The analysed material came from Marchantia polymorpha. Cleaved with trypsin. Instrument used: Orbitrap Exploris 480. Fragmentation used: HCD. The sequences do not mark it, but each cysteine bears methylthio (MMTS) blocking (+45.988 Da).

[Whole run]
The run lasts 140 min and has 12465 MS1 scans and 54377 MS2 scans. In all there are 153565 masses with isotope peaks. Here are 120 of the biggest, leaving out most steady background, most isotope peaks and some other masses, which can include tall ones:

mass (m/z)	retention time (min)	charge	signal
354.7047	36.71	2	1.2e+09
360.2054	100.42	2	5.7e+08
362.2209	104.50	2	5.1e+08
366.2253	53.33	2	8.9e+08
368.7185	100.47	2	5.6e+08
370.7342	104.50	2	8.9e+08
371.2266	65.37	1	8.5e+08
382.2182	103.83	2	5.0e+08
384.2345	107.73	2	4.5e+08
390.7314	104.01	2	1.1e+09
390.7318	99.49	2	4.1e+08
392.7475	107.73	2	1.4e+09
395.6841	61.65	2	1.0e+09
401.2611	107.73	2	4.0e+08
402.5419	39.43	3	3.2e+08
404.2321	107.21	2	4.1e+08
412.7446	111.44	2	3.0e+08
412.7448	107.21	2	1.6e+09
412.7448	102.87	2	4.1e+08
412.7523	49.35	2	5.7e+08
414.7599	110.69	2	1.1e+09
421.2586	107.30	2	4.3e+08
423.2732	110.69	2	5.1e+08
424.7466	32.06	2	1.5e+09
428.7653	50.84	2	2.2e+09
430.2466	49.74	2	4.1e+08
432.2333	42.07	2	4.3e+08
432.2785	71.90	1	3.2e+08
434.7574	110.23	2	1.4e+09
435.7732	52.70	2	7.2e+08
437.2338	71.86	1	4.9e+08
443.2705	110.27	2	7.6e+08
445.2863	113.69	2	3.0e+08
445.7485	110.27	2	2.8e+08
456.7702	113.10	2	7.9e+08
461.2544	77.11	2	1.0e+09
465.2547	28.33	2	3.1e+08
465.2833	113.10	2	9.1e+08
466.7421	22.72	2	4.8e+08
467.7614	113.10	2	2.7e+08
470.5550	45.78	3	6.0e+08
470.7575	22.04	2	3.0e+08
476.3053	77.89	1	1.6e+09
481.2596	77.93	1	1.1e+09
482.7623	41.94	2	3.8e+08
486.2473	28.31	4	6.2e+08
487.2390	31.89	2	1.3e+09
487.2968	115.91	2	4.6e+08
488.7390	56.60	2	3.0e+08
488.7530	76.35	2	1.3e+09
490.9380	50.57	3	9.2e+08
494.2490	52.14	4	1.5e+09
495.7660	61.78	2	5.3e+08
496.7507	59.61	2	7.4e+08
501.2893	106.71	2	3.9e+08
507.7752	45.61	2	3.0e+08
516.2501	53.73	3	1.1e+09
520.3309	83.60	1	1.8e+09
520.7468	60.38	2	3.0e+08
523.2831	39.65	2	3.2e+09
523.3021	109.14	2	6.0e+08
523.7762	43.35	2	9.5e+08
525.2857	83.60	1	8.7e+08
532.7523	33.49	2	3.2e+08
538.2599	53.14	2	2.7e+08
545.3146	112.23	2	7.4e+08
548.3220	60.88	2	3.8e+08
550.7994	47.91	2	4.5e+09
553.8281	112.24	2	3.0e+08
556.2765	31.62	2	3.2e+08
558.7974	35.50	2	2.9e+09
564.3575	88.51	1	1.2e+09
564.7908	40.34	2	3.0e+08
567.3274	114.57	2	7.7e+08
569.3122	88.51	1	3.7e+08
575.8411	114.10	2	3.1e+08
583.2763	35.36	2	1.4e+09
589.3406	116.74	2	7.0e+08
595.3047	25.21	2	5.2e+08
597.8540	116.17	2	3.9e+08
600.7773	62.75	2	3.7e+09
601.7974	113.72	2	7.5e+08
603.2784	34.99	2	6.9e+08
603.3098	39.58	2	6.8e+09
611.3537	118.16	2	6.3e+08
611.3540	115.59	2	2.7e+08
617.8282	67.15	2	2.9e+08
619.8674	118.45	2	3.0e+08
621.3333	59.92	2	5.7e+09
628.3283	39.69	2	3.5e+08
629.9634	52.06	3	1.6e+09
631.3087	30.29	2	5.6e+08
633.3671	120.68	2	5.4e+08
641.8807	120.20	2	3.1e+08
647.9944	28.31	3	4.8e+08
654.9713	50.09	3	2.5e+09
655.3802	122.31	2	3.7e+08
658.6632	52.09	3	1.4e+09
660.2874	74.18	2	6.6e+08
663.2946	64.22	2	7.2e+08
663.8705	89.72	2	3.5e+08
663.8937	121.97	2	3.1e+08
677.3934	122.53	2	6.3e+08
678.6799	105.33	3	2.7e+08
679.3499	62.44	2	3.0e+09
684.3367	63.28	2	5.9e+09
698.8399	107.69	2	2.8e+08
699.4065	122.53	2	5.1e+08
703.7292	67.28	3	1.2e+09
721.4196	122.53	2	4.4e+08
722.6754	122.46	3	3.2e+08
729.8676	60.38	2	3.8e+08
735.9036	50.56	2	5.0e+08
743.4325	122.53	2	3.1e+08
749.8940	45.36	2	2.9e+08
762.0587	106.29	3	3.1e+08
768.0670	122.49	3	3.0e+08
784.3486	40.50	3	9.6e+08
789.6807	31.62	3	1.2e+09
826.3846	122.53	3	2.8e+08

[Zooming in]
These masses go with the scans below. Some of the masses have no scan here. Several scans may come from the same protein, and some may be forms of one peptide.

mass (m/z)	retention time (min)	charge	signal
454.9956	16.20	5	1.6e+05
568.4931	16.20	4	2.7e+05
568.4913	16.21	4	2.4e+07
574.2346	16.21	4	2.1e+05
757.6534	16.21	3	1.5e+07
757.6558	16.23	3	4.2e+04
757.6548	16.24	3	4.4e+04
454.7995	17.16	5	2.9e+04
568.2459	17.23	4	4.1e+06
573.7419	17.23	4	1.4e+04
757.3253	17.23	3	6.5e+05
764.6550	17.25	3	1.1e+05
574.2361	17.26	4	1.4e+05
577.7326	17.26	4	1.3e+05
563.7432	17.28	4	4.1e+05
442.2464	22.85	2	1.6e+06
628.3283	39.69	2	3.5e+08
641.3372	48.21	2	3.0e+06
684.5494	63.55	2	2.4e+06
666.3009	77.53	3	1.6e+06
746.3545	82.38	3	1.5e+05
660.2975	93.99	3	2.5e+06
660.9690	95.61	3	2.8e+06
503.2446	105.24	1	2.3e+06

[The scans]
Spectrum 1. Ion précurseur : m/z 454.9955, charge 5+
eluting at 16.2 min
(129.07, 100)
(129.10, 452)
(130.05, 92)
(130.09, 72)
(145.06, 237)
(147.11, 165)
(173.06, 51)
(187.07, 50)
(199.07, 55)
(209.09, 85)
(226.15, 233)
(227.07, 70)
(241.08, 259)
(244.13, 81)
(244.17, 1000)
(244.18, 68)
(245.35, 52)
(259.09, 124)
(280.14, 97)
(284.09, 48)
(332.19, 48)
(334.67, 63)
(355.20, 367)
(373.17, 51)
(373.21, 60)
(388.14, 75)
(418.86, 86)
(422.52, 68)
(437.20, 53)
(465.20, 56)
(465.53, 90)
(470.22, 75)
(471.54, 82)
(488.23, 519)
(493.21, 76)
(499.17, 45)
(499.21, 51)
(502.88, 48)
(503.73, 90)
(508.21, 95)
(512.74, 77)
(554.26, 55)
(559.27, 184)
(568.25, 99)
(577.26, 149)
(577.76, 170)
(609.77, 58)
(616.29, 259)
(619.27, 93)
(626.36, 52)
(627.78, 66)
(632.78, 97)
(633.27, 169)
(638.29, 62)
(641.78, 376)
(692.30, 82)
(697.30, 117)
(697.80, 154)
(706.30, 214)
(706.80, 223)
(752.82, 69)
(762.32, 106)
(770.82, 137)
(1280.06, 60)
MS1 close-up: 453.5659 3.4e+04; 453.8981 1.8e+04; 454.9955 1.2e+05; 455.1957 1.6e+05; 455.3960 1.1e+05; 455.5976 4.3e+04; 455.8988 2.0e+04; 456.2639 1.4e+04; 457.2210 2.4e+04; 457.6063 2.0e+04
Plausible peptides:
  DKEQHKEEEEEEN(deam)GADEPK [0.90]
Source protein: Uncharacterized protein (AXG93_4486s1110, A0A176W938)
Annotation:
  147.11 y1+
  244.17 y2+
  373.21 y3+
  488.23 y4+
  559.27 y5+
  280.14 y5++
  616.29 y6+
  244.13 b2+
  373.17 b3+
  638.29 b5+
  512.74 b8++
  577.26 b9++
  641.78 b10++
  706.30 b11++
  770.82 b12++
  129.10 y1-H2O+
  130.09 y1-NH3+
  226.15 y2-H2O+
  355.20 y3-H2O+
  470.22 y4-H2O+
  503.73 b8-H2O++
  568.25 b9-H2O++
  632.78 b10-H2O++
  633.27 b10-NH3++
  697.30 b11-H2O++
  697.80 b11-NH3++
  762.32 b12-NH3++
  129.07 int. GA
  145.06 int. N(deam)G-CO
  173.06 int. N(deam)G
  187.07 int. AD
  241.08 int. EE-H2O
  259.09 int. EE
  577.76 b9++ 13C
  706.80 b11++ 13C

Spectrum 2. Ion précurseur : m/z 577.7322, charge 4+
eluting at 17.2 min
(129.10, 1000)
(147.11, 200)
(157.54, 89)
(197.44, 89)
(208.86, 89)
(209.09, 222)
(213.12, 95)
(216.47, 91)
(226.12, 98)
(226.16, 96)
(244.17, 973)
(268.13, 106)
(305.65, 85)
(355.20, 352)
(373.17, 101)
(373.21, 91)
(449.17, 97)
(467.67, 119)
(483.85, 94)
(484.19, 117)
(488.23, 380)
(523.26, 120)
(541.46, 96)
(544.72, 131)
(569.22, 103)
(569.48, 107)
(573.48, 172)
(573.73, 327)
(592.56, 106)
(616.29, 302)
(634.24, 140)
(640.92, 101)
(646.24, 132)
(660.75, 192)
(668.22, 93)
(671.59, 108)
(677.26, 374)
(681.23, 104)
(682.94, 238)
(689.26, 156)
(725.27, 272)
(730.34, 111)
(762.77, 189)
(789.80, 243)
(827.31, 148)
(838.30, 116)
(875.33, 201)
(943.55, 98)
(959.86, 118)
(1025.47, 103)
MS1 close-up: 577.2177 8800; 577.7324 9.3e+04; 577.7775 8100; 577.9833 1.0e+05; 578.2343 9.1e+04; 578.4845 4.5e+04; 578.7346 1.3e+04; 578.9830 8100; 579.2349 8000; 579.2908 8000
Compared with scan 1, this peptide measures about 36.96 Da heavier. Shared peaks include scan 1's b3+, y1+, y2+, y3+, y4+ and y6+.
Plausible peptides:
  DKEQHKEEEEEENGADEPK, carrying a calcium ion in place of two protons (+37.947 Da) at an undetermined site [0.90]
Source protein: Uncharacterized protein (AXG93_4486s1110, A0A176W938)
Annotation:
  147.11 y1+
  244.17 y2+
  373.21 y3+
  488.23 y4+
  616.29 y6+
  730.34 y7+
  373.17 b3+
  660.75 b10++
  725.27 b11++
  483.85 b11+++
  789.80 b12++
  875.33 b14++
  129.10 y1-H2O+
  226.16 y2-H2O+
  355.20 y3-H2O+
  762.77 y13-H2O++
  827.31 y14-NH3++
  226.12 b2-H2O+
  959.86 b16-NH3++
  573.48 parent-NH3++++
  523.26 int. KEQH
  484.19 b11+++ 13C
  573.73 parent-NH3++++ 13C

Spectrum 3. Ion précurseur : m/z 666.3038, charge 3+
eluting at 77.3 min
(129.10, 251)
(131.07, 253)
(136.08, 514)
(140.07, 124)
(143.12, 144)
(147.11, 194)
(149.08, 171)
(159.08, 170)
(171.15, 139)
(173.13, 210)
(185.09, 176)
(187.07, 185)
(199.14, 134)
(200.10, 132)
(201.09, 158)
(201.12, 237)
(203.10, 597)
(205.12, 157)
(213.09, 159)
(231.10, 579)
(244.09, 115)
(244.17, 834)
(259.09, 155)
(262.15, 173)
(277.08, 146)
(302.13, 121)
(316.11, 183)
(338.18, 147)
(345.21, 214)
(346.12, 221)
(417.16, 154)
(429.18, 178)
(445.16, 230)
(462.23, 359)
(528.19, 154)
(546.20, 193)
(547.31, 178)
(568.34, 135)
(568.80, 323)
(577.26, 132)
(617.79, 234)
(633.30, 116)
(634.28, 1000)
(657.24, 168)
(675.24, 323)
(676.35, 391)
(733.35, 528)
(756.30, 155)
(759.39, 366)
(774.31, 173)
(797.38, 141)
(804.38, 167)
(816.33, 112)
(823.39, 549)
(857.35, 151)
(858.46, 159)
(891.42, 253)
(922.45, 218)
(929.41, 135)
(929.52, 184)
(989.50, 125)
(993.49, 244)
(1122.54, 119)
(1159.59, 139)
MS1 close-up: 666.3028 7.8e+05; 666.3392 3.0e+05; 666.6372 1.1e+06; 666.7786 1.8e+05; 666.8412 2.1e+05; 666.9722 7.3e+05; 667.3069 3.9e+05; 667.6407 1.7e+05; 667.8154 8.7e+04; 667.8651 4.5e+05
Plausible peptides:
  TEDAEEVTEAVM(ox)ETTTPK [0.90]
Source protein: Uncharacterized protein (AXG93_4486s1110, A0A176W938)
Annotation:
  147.11 y1+
  244.17 y2+
  345.21 y3+
  547.31 y5+
  676.35 y6+
  823.39 y7+
  922.45 y8+
  993.49 y9+
  1122.54 y10+
  231.10 b2+
  346.12 b3+
  417.16 b4+
  546.20 b5+
  675.24 b6+
  774.31 b7+
  129.10 y1-H2O+
  759.39 y7-CH4SO+
  858.46 y8-CH4SO+
  213.09 b2-H2O+
  528.19 b5-H2O+
  657.24 b6-H2O+
  756.30 b7-H2O+
  857.35 b8-H2O+
  203.10 a2+
  302.13 int. TEA
  316.11 int. EDA
  445.16 int. EDAE

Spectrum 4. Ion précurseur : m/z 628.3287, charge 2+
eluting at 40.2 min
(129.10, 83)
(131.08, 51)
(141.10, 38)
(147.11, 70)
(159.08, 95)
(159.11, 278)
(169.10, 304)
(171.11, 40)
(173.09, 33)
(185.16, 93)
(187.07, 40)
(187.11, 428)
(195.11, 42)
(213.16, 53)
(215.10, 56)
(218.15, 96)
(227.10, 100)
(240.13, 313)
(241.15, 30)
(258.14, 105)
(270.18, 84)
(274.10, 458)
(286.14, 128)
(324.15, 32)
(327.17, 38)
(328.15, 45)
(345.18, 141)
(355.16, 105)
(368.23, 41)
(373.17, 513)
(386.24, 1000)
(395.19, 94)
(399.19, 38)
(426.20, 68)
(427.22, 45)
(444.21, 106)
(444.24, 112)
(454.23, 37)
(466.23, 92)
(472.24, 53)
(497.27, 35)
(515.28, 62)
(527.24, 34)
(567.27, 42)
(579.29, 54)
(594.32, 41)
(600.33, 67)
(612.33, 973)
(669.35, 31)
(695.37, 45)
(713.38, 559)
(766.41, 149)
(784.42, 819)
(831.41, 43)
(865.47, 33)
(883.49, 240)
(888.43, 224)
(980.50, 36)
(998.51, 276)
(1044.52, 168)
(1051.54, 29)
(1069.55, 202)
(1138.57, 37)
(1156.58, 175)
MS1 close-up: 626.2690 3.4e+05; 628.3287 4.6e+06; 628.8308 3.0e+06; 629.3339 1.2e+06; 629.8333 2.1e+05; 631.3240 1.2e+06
Plausible peptides:
  VSADVATPEPAAK [0.99]
Source protein: Uncharacterized protein (AXG93_4486s1110, A0A176W938)
Annotation:
  147.11 y1+
  218.15 y2+
  386.24 y4+
  515.28 y5+
  612.33 y6+
  713.38 y7+
  784.42 y8+
  883.49 y9+
  998.51 y10+
  1069.55 y11+
  1156.58 y12+
  187.11 b2+
  258.14 b3+
  373.17 b4+
  472.24 b5+
  129.10 y1-H2O+
  368.23 y4-H2O+
  497.27 y5-H2O+
  594.32 y6-H2O+
  695.37 y7-H2O+
  766.41 y8-H2O+
  865.47 y9-H2O+
  980.50 y10-H2O+
  1051.54 y11-H2O+
  1138.57 y12-H2O+
  169.10 b2-H2O+
  240.13 b3-H2O+
  355.16 b4-H2O+
  454.23 b5-H2O+
  159.11 a2+
  345.18 a4+
  444.24 a5+
  131.08 int. SA-CO
  159.08 int. SA
  171.11 int. VA
  173.09 int. AT
  187.07 int. AD
  215.10 int. DV
  227.10 int. PE
  274.10 int. SAD
  286.14 int. ADV
  324.15 int. PEP
  328.15 int. TPE
  395.19 int. PEPA
  399.19 int. ATPE
  466.23 int. PEPAA

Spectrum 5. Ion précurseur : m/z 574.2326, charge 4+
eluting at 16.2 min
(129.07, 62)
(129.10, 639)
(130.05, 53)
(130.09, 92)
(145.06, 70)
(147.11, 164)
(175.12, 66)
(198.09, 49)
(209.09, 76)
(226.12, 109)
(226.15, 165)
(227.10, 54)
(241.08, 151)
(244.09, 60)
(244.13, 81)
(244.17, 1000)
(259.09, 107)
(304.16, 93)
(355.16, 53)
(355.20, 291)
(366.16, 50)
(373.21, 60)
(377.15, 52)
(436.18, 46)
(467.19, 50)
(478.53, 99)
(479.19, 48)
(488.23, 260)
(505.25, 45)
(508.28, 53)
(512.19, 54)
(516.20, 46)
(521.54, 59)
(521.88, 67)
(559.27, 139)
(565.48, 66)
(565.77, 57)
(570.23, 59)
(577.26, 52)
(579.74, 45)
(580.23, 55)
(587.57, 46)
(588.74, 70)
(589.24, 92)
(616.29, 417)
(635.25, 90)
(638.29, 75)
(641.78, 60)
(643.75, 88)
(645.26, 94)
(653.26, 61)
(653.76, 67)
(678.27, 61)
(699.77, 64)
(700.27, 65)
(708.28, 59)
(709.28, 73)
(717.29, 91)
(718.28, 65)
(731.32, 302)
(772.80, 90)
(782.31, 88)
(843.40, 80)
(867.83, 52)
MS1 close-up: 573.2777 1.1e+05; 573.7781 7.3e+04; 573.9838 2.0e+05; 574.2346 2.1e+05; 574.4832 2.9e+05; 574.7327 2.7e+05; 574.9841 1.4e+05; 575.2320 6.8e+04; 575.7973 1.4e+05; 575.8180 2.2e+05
Relative to scan 2, this peptide measures about 14.00 Da lighter. Recurring here: scan 2's y1+, y2+, y3+, y4+ and y6+. Moved by the same mass, divided by the ion's charge: that scan's b10++ to 653.76, b11++ to 718.28, b11+++ to 479.19.
Plausible peptides:
  DKEQHKEEEEEENGADEPK, carrying an aluminium ion in place of three protons (+23.958 Da) at an undetermined site [0.90]
Source protein: Uncharacterized protein (AXG93_4486s1110, A0A176W938)
Annotation:
  147.11 y1+
  244.17 y2+
  373.21 y3+
  488.23 y4+
  559.27 y5+
  616.29 y6+
  244.13 b2+
  638.29 b5+
  589.24 b9++
  653.76 b10++
  436.18 b10+++
  718.28 b11++
  479.19 b11+++
  129.10 y1-H2O+
  130.09 y1-NH3+
  226.15 y2-H2O+
  355.20 y3-H2O+
  226.12 b2-H2O+
  227.10 b2-NH3+
  355.16 b3-H2O+
  516.20 b8-NH3++
  580.23 b9-H2O++
  709.28 b11-H2O++
  129.07 int. GA
  241.08 int. EE-H2O
  244.09 int. EN
  259.09 int. EE

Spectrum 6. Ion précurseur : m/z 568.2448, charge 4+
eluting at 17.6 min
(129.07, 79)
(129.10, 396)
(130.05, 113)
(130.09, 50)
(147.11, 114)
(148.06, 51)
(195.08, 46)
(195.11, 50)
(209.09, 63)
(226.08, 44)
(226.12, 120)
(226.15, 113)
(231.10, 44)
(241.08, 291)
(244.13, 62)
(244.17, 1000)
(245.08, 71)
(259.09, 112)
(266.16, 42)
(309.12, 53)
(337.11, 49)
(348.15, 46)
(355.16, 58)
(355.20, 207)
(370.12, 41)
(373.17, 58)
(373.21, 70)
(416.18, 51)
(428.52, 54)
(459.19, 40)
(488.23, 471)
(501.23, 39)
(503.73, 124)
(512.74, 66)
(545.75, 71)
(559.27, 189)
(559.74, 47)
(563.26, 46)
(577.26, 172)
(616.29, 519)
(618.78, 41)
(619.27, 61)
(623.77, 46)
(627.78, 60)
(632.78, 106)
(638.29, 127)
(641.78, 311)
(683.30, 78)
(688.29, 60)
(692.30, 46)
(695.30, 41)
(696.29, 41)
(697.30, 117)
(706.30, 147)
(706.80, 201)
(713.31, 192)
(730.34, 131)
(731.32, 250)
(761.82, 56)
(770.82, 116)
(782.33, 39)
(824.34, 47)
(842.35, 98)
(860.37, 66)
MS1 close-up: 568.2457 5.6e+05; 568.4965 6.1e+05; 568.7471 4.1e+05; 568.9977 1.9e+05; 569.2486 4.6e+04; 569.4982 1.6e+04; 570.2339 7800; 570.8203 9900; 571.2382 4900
Relative to scan 1, this peptide measures about 0.99 Da lighter. Shared peaks include that scan's b11++, b12++, y1+, y2+, y3+, y4+, y5+ and y6+.
Plausible peptides:
  DKEQHKEEEEEENGADEPK [0.99]
Source protein: Uncharacterized protein (AXG93_4486s1110, A0A176W938)
Annotation:
  147.11 y1+
  244.17 y2+
  373.21 y3+
  488.23 y4+
  559.27 y5+
  616.29 y6+
  730.34 y7+
  244.13 b2+
  373.17 b3+
  501.23 b4+
  638.29 b5+
  512.74 b8++
  577.26 b9++
  641.78 b10++
  706.30 b11++
  770.82 b12++
  129.10 y1-H2O+
  130.09 y1-NH3+
  226.15 y2-H2O+
  355.20 y3-H2O+
  713.31 y7-NH3+
  842.35 y8-NH3+
  226.12 b2-H2O+
  355.16 b3-H2O+
  503.73 b8-H2O++
  632.78 b10-H2O++
  697.30 b11-H2O++
  761.82 b12-H2O++
  129.07 int. GA
  231.10 int. EE-CO
  241.08 int. EE-H2O
  245.08 int. DE
  259.09 int. EE
  266.16 int. HK
  706.80 b11++ 13C

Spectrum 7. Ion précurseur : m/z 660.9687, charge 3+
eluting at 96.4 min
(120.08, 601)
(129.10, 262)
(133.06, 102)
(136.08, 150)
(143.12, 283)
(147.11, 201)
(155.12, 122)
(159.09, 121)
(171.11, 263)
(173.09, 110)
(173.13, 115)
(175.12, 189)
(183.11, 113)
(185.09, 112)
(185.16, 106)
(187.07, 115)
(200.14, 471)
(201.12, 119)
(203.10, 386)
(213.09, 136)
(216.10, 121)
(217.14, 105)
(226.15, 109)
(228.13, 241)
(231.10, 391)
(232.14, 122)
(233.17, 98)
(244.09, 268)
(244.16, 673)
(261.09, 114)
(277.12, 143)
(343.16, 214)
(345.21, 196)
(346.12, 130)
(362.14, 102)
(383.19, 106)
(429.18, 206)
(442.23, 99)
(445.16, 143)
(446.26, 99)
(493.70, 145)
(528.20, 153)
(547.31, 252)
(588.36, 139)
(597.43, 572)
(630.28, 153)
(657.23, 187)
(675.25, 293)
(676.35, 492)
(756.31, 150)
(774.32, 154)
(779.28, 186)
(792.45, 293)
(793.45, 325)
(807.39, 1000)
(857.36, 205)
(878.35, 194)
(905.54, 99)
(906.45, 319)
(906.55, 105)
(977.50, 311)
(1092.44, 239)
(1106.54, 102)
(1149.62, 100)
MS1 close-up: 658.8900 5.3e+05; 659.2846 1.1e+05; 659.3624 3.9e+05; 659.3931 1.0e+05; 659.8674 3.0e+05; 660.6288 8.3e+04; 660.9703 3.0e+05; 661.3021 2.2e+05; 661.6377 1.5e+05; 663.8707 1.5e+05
Against scan 3, this peptide measures about 16.01 Da lighter. Shared peaks include scan 3's b3+, b6+, b7+, y1+, y2+, y3+, y5+ and y6+. Moved by the same mass: scan 3's y7+ to 807.39, y9+ to 977.50, y10+ to 1106.54.
Plausible peptides:
  TEDAEEVTEAVMETTTPK [0.99]
Source protein: Uncharacterized protein (AXG93_4486s1110, A0A176W938)
Annotation:
  147.11 y1+
  244.16 y2+
  345.21 y3+
  446.26 y4+
  547.31 y5+
  676.35 y6+
  807.39 y7+
  977.50 y9+
  1106.54 y10+
  231.10 b2+
  346.12 b3+
  675.25 b6+
  774.32 b7+
  129.10 y1-H2O+
  226.15 y2-H2O+
  213.09 b2-H2O+
  528.20 b5-H2O+
  657.23 b6-H2O+
  756.31 b7-H2O+
  857.36 b8-H2O+
  203.10 a2+
  143.12 int. AV-CO
  171.11 int. AV
  173.13 int. VT-CO
  183.11 int. VT-H2O
  187.07 int. DA
  201.12 int. VT
  261.09 int. ME
  362.14 int. MET
  445.16 int. EDAE

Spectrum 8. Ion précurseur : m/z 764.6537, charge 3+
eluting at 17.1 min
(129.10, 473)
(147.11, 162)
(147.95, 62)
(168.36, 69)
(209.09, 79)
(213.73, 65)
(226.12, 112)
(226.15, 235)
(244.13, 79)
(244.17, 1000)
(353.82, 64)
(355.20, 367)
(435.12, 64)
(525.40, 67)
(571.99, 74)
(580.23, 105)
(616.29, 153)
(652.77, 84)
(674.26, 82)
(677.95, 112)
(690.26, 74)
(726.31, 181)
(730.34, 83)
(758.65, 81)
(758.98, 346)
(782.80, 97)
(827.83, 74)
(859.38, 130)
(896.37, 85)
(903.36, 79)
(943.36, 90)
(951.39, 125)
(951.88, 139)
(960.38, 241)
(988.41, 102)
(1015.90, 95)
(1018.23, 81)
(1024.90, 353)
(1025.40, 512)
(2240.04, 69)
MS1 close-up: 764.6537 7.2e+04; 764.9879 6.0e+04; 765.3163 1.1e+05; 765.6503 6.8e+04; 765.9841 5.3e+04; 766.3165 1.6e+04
Against scan 6, this peptide measures about 21.99 Da heavier. Shared peaks include that scan's b2+, y1+, y2+, y6+ and y7+. Moved by the same mass, divided by the ion's charge: scan 6's b10++ to 652.77.
Plausible peptides:
  DKEQHKEEEEEENGADEPK + a sodium ion in place of a proton (+21.982 Da) (site open) [0.90]
Source protein: Uncharacterized protein (AXG93_4486s1110, A0A176W938)
Annotation:
  147.11 y1+
  244.17 y2+
  616.29 y6+
  730.34 y7+
  859.38 y8+
  988.41 y9+
  827.83 y14++
  896.37 y15++
  726.31 y18+++
  244.13 b2+
  652.77 b10++
  960.38 b16++
  1024.90 b17++
  129.10 y1-H2O+
  226.15 y2-H2O+
  355.20 y3-H2O+
  226.12 b2-H2O+
  1015.90 b17-H2O++
  758.65 parent-H2O+++
  758.98 parent-NH3+++
  1025.40 b17++ 13C

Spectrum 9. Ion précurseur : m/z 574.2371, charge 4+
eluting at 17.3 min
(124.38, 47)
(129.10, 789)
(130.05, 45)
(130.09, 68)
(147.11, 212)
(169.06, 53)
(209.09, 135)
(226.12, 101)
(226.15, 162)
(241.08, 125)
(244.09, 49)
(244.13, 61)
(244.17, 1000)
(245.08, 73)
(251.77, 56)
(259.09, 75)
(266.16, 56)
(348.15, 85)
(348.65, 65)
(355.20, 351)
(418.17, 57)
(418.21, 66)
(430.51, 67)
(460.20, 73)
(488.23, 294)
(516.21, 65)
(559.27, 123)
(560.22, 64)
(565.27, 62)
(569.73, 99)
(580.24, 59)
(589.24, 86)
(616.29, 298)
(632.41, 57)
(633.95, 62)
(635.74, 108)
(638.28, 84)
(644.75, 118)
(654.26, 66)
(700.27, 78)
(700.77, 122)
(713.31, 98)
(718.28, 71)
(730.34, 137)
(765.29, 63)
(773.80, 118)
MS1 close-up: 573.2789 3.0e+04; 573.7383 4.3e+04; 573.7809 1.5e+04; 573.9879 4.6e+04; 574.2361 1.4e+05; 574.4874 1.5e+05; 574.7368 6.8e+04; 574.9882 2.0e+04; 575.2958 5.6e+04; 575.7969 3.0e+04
The same precursor as scan 5. A modification may sit on another residue here, which would move the fragments between the two sites. The peaks in common include scan 5's b5+, b9++, b11++, y1+, y2+, y4+, y5+ and y6+.
Plausible peptides:
  DKEQHKEEEEEENGADEPK plus an aluminium ion in place of three protons (+23.958 Da), site not determined [0.90]
Source protein: Uncharacterized protein (AXG93_4486s1110, A0A176W938)
Annotation:
  147.11 y1+
  244.17 y2+
  488.23 y4+
  559.27 y5+
  616.29 y6+
  730.34 y7+
  244.13 b2+
  638.28 b5+
  589.24 b9++
  718.28 b11++
  560.22 b13+++
  129.10 y1-H2O+
  130.09 y1-NH3+
  226.15 y2-H2O+
  355.20 y3-H2O+
  713.31 y7-NH3+
  226.12 b2-H2O+
  580.24 b9-H2O++
  644.75 b10-H2O++
  773.80 b12-H2O++
  569.73 parent-H2O++++
  241.08 int. EE-H2O
  244.09 int. EN
  245.08 int. DE
  259.09 int. EE
  266.16 int. HK

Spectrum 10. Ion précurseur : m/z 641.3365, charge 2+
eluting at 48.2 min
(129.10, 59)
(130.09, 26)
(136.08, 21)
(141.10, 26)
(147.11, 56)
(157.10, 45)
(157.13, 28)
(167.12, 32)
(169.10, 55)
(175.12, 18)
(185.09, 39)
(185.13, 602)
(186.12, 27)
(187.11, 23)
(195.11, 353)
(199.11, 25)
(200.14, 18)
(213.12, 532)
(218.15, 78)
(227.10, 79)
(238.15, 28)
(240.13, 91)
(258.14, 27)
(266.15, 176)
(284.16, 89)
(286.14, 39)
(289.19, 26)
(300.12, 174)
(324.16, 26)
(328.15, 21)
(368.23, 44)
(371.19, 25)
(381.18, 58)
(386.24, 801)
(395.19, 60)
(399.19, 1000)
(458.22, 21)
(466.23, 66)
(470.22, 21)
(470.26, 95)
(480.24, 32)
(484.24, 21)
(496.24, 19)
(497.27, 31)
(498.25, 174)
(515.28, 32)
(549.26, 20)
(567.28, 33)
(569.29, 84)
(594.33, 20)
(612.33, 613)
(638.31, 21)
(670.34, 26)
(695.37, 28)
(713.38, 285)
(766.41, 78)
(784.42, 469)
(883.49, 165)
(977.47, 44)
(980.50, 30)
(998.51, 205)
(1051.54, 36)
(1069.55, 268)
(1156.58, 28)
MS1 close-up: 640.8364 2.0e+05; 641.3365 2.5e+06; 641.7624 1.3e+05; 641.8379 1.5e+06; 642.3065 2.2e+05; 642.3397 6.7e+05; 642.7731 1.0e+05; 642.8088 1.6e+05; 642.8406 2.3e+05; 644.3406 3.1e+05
Relative to scan 4, the neutral mass is about 26.02 Da heavier. Recurring here: scan 4's y5+, y6+, y7+, y8+, y9+, y10+, y11+ and y12+. Moved by the same mass: that scan's b2+ to 213.12, b3+ to 284.16, b4+ to 399.19, b5+ to 498.25.
Plausible peptides:
  (+26)-VSADVATPEPAAK [0.85]
Source protein: Uncharacterized protein (AXG93_4486s1110, A0A176W938)
Annotation:
  147.11 y1+
  218.15 y2+
  289.19 y3+
  386.24 y4+
  515.28 y5+
  612.33 y6+
  713.38 y7+
  784.42 y8+
  883.49 y9+
  998.51 y10+
  1069.55 y11+
  1156.58 y12+
  213.12 b2+
  284.16 b3+
  399.19 b4+
  498.25 b5+
  569.29 b6+
  670.34 b7+
  129.10 y1-H2O+
  130.09 y1-NH3+
  200.14 y2-H2O+
  368.23 y4-H2O+
  497.27 y5-H2O+
  594.33 y6-H2O+
  695.37 y7-H2O+
  766.41 y8-H2O+
  980.50 y10-H2O+
  1051.54 y11-H2O+
  195.11 b2-H2O+
  266.15 b3-H2O+
  381.18 b4-H2O+
  480.24 b5-H2O+
  185.13 a2+
  371.19 a4+
  470.26 a5+
  141.10 int. PA-CO
  169.10 int. PA
  199.11 int. TP
  227.10 int. PE
  240.13 int. PAA
  286.14 int. ADV
  324.16 int. PEP
  328.15 int. TPE
  395.19 int. PEPA
  466.23 int. PEPAA

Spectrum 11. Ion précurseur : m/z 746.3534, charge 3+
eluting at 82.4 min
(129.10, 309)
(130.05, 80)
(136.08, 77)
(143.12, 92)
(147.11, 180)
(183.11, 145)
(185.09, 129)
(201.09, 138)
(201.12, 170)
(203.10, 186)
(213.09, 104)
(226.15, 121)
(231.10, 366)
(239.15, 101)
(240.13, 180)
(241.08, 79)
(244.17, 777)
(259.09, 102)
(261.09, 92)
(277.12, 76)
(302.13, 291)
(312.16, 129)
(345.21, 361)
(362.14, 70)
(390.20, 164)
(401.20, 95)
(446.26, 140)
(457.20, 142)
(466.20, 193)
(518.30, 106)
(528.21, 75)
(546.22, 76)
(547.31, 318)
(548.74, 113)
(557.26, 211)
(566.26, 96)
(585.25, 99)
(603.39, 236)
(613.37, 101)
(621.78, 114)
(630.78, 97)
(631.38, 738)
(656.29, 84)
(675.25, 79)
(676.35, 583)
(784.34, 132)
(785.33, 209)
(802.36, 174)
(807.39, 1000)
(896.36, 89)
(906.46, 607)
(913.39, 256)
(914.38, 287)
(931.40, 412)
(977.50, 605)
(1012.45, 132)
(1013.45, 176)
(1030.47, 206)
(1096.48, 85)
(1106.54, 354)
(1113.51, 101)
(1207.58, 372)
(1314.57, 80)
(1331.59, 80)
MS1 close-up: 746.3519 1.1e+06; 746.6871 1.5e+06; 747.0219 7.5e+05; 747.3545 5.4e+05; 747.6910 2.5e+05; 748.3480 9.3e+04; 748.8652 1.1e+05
Relative to scan 7, this peptide measures about 256.15 Da heavier. The peaks in common include that scan's y2+, y3+, y4+, y5+, y6+, y7+, y9+ and y10+. Moved by the same mass: scan 7's b6+ to 931.40 (b8+ here), b7+ to 1030.47 (b9+ here).
Plausible peptides:
  QKTEDAEEVTEAVMETTTPK [0.99]
Source protein: Uncharacterized protein (AXG93_4486s1110, A0A176W938)
Annotation:
  147.11 y1+
  244.17 y2+
  345.21 y3+
  446.26 y4+
  547.31 y5+
  676.35 y6+
  807.39 y7+
  906.46 y8+
  977.50 y9+
  1106.54 y10+
  1207.58 y11+
  802.36 b7+
  931.40 b8+
  466.20 b8++
  1030.47 b9+
  566.26 b10++
  630.78 b11++
  1331.59 b12+
  129.10 y1-H2O+
  226.15 y2-H2O+
  239.15 b2-H2O+
  240.13 b2-NH3+
  585.25 b5-NH3+
  656.29 b6-NH3+
  784.34 b7-H2O+
  785.33 b7-NH3+
  913.39 b8-H2O+
  914.38 b8-NH3+
  457.20 b8-H2O++
  1012.45 b9-H2O+
  1013.45 b9-NH3+
  1113.51 b10-H2O+
  557.26 b10-H2O++
  621.78 b11-H2O++
  1314.57 b12-NH3+
  183.11 int. VT-H2O
  185.09 int. TT-H2O
  201.09 int. AE
  201.12 int. VT
  203.10 int. TT
  213.09 int. TE-H2O
  231.10 int. TE
  241.08 int. EE-H2O
  259.09 int. EE
  261.09 int. ME
  302.13 int. TEA
  362.14 int. MET
  401.20 int. VTEA

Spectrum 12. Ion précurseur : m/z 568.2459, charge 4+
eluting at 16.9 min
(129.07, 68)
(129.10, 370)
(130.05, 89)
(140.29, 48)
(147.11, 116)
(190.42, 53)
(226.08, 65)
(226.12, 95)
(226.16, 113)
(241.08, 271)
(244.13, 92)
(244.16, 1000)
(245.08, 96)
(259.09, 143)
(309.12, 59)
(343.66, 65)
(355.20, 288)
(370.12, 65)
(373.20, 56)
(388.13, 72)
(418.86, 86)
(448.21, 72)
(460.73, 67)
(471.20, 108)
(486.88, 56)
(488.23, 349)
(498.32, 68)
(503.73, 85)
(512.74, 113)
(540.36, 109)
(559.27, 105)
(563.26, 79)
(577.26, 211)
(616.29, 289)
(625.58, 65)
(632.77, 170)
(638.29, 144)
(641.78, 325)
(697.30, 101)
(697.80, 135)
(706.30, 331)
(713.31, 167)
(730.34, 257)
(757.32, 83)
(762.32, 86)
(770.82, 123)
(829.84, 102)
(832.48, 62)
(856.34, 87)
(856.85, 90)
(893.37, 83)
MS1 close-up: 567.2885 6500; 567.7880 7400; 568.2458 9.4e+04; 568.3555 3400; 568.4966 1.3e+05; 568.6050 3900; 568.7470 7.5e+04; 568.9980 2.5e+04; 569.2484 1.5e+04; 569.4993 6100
The same precursor as scan 6. The peaks in common include scan 6's b12++, y1+, y2+, y3+, y4+, y5+, y6+ and y7+.
Plausible peptides:
  DKEQHKEEEEEENGADEPK [0.99]
Source protein: Uncharacterized protein (AXG93_4486s1110, A0A176W938)
Annotation:
  147.11 y1+
  244.16 y2+
  373.20 y3+
  488.23 y4+
  559.27 y5+
  616.29 y6+
  730.34 y7+
  244.13 b2+
  638.29 b5+
  448.21 b7++
  512.74 b8++
  577.26 b9++
  641.78 b10++
  706.30 b11++
  471.20 b11+++
  770.82 b12++
  129.10 y1-H2O+
  226.16 y2-H2O+
  355.20 y3-H2O+
  713.31 y7-NH3+
  226.12 b2-H2O+
  503.73 b8-H2O++
  632.77 b10-H2O++
  697.30 b11-H2O++
  129.07 int. GA
  241.08 int. EE-H2O
  245.08 int. DE
  259.09 int. EE
  370.12 int. EEE-H2O
  388.13 int. EEE
  697.80 b11-H2O++ 13C

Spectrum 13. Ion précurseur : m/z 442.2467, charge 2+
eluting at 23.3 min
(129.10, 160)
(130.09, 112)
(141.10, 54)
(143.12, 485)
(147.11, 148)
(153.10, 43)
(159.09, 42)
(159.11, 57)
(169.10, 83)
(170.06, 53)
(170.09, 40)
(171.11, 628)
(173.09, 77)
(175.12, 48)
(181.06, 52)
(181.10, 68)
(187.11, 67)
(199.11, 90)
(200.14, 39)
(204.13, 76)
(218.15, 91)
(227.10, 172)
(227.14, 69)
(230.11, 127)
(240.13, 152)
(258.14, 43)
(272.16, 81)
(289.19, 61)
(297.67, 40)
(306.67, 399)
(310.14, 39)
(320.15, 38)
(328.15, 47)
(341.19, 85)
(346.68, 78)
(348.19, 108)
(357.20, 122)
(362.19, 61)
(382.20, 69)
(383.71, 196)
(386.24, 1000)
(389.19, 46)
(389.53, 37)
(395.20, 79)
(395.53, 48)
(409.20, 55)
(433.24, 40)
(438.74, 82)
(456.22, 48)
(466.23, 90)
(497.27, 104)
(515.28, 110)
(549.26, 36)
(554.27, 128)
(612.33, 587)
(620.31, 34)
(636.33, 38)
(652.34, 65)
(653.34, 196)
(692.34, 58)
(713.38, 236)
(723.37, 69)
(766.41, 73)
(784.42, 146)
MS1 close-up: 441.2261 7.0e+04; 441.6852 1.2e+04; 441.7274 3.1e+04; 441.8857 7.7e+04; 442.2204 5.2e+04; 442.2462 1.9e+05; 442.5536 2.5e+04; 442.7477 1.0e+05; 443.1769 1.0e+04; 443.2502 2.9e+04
Relative to scan 4, the neutral mass is about 372.16 Da lighter. The peaks in common include scan 4's y1+, y2+, y4+, y5+, y6+, y7+ and y8+.
Plausible peptides:
  VATPEPAAK [0.99]
Source protein: Uncharacterized protein (AXG93_4486s1110, A0A176W938)
Annotation:
  147.11 y1+
  218.15 y2+
  289.19 y3+
  386.24 y4+
  515.28 y5+
  258.14 y5++
  612.33 y6+
  306.67 y6++
  713.38 y7+
  357.20 y7++
  784.42 y8+
  171.11 b2+
  272.16 b3+
  129.10 y1-H2O+
  130.09 y1-NH3+
  200.14 y2-H2O+
  497.27 y5-H2O+
  297.67 y6-H2O++
  348.19 y7-H2O++
  766.41 y8-H2O+
  383.71 y8-H2O++
  153.10 b2-H2O+
  143.12 a2+
  433.24 parent-H2O++
  141.10 int. PA-CO
  169.10 int. PA
  173.09 int. AT
  181.10 int. TP-H2O
  199.11 int. TP
  227.10 int. PE
  240.13 int. PAA
  310.14 int. TPE-H2O
  328.15 int. TPE
  466.23 int. PEPAA

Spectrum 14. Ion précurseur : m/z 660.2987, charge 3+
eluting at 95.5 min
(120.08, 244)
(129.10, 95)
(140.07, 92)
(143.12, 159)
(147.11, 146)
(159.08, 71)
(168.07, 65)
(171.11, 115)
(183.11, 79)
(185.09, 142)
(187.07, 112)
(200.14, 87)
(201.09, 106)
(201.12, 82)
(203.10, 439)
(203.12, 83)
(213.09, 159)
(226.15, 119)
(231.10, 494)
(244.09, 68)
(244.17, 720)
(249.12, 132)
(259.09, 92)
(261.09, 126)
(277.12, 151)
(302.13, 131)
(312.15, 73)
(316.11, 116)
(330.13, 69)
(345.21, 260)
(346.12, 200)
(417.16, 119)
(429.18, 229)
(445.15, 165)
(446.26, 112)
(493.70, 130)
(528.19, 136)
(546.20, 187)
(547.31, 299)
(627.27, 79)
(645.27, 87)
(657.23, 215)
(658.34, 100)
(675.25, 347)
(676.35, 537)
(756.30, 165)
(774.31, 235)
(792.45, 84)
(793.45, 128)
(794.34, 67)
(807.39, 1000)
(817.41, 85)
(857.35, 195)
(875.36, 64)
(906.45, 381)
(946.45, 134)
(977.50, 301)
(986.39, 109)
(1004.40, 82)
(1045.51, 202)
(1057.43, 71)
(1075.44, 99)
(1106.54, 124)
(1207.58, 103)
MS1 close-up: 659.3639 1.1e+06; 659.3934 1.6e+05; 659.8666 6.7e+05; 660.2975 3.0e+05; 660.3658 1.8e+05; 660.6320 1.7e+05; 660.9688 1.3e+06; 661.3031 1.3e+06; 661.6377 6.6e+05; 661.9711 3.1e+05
Plausible peptides: unidentified

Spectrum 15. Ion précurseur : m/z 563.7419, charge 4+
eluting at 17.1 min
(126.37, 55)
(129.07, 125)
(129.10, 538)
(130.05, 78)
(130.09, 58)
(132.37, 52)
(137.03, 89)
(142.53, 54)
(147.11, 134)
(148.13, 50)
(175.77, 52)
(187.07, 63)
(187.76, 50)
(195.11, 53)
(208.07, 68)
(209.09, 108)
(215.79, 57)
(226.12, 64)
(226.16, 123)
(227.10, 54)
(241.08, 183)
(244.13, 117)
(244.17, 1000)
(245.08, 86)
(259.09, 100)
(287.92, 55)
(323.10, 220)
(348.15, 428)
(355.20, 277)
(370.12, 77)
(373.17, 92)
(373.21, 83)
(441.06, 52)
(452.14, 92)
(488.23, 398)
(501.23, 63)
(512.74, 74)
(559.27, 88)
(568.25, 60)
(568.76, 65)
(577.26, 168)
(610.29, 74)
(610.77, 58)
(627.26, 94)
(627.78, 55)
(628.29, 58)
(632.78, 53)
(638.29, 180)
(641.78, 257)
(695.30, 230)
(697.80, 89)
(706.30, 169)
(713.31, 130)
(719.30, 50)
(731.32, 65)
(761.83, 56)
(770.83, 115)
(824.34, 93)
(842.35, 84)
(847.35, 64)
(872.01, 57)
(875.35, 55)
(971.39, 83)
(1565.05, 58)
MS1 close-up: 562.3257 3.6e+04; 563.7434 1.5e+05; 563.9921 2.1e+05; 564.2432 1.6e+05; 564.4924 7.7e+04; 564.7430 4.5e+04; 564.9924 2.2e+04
Compared with scan 6, this peptide measures about 18.01 Da lighter. Shared peaks include that scan's b9++, b10++, b11++, y1+, y2+, y3+, y4+ and y5+.
Plausible peptides:
  DKEQHKEEEEEE(-h2o)NGADEPK [0.70]
  DKEQHKEEEEE(-h2o)ENGADEPK [0.05]
Source protein: Uncharacterized protein (AXG93_4486s1110, A0A176W938), if the peptide is right
Annotation, taking the likeliest candidate:
  147.11 y1+
  244.17 y2+
  373.21 y3+
  488.23 y4+
  559.27 y5+
  244.13 b2+
  373.17 b3+
  501.23 b4+
  638.29 b5+
  512.74 b8++
  577.26 b9++
  641.78 b10++
  706.30 b11++
  847.35 b14++
  627.26 b16+++
  129.10 y1-H2O+
  130.09 y1-NH3+
  226.16 y2-H2O+
  355.20 y3-H2O+
  713.31 y7-NH3+
  824.34 y8-NH3+
  226.12 b2-H2O+
  227.10 b2-NH3+
  632.78 b10-H2O++
  697.80 b11-NH3++
  610.29 a5+
  129.07 int. GA
  187.07 int. AD
  241.08 int. EE(-h2o)
  245.08 int. DE
  259.09 int. EE
  370.12 int. EEE(-h2o)

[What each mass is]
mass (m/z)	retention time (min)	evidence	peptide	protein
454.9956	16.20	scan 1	DKEQHKEEEEEEN(deam)GADEPK	Uncharacterized protein (A0A176W938)
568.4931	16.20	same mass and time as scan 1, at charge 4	DKEQHKEEEEEEN(deam)GADEPK	Uncharacterized protein (A0A176W938)
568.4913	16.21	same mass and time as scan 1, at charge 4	DKEQHKEEEEEEN(deam)GADEPK	Uncharacterized protein (A0A176W938)
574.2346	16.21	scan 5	DKEQHKEEEEEENGADEPK and an aluminium ion in place of three protons (+23.958 Da), position not fixed by the fragments	Uncharacterized protein (A0A176W938)
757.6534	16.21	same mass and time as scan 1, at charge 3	DKEQHKEEEEEEN(deam)GADEPK	Uncharacterized protein (A0A176W938)
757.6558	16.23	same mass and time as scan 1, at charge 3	DKEQHKEEEEEEN(deam)GADEPK	Uncharacterized protein (A0A176W938)
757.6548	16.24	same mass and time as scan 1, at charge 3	DKEQHKEEEEEEN(deam)GADEPK	Uncharacterized protein (A0A176W938)
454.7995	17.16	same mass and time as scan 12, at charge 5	DKEQHKEEEEEENGADEPK	Uncharacterized protein (A0A176W938)
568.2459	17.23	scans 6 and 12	DKEQHKEEEEEENGADEPK	Uncharacterized protein (A0A176W938)
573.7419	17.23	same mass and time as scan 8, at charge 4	DKEQHKEEEEEENGADEPK with a sodium ion in place of a proton (+21.982 Da) (unlocalised)	Uncharacterized protein (A0A176W938)
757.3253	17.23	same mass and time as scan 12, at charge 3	DKEQHKEEEEEENGADEPK	Uncharacterized protein (A0A176W938)
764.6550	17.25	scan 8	DKEQHKEEEEEENGADEPK plus a sodium ion in place of a proton (+21.982 Da), site not determined	Uncharacterized protein (A0A176W938)
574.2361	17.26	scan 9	DKEQHKEEEEEENGADEPK + an aluminium ion in place of three protons (+23.958 Da) (site open)	Uncharacterized protein (A0A176W938)
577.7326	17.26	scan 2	DKEQHKEEEEEENGADEPK and a calcium ion in place of two protons (+37.947 Da), position not fixed by the fragments	Uncharacterized protein (A0A176W938)
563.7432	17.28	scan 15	DKEQHKEEEEEE(-h2o)NGADEPK (uncertain)	Uncharacterized protein (A0A176W938), if the peptide is right
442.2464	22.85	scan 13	VATPEPAAK	Uncharacterized protein (A0A176W938)
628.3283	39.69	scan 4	VSADVATPEPAAK	Uncharacterized protein (A0A176W938)
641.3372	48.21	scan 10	(+26)-VSADVATPEPAAK	Uncharacterized protein (A0A176W938)
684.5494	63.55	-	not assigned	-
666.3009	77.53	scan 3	TEDAEEVTEAVM(ox)ETTTPK	Uncharacterized protein (A0A176W938)
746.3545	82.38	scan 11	QKTEDAEEVTEAVMETTTPK	Uncharacterized protein (A0A176W938)
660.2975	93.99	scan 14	not assigned	-
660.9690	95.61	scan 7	TEDAEEVTEAVMETTTPK	Uncharacterized protein (A0A176W938)
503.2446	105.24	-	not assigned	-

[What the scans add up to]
- Scans 1, 2, 3, 4, 5, 6, 7, 8, 9, 10, 11, 12 and 13: 5 peptides of Uncharacterized protein (AXG93_4486s1110, A0A176W938). These scans cover residues 435-447, 451-470 and 479-497 of its 557 residues. Scan 15 may belong here too.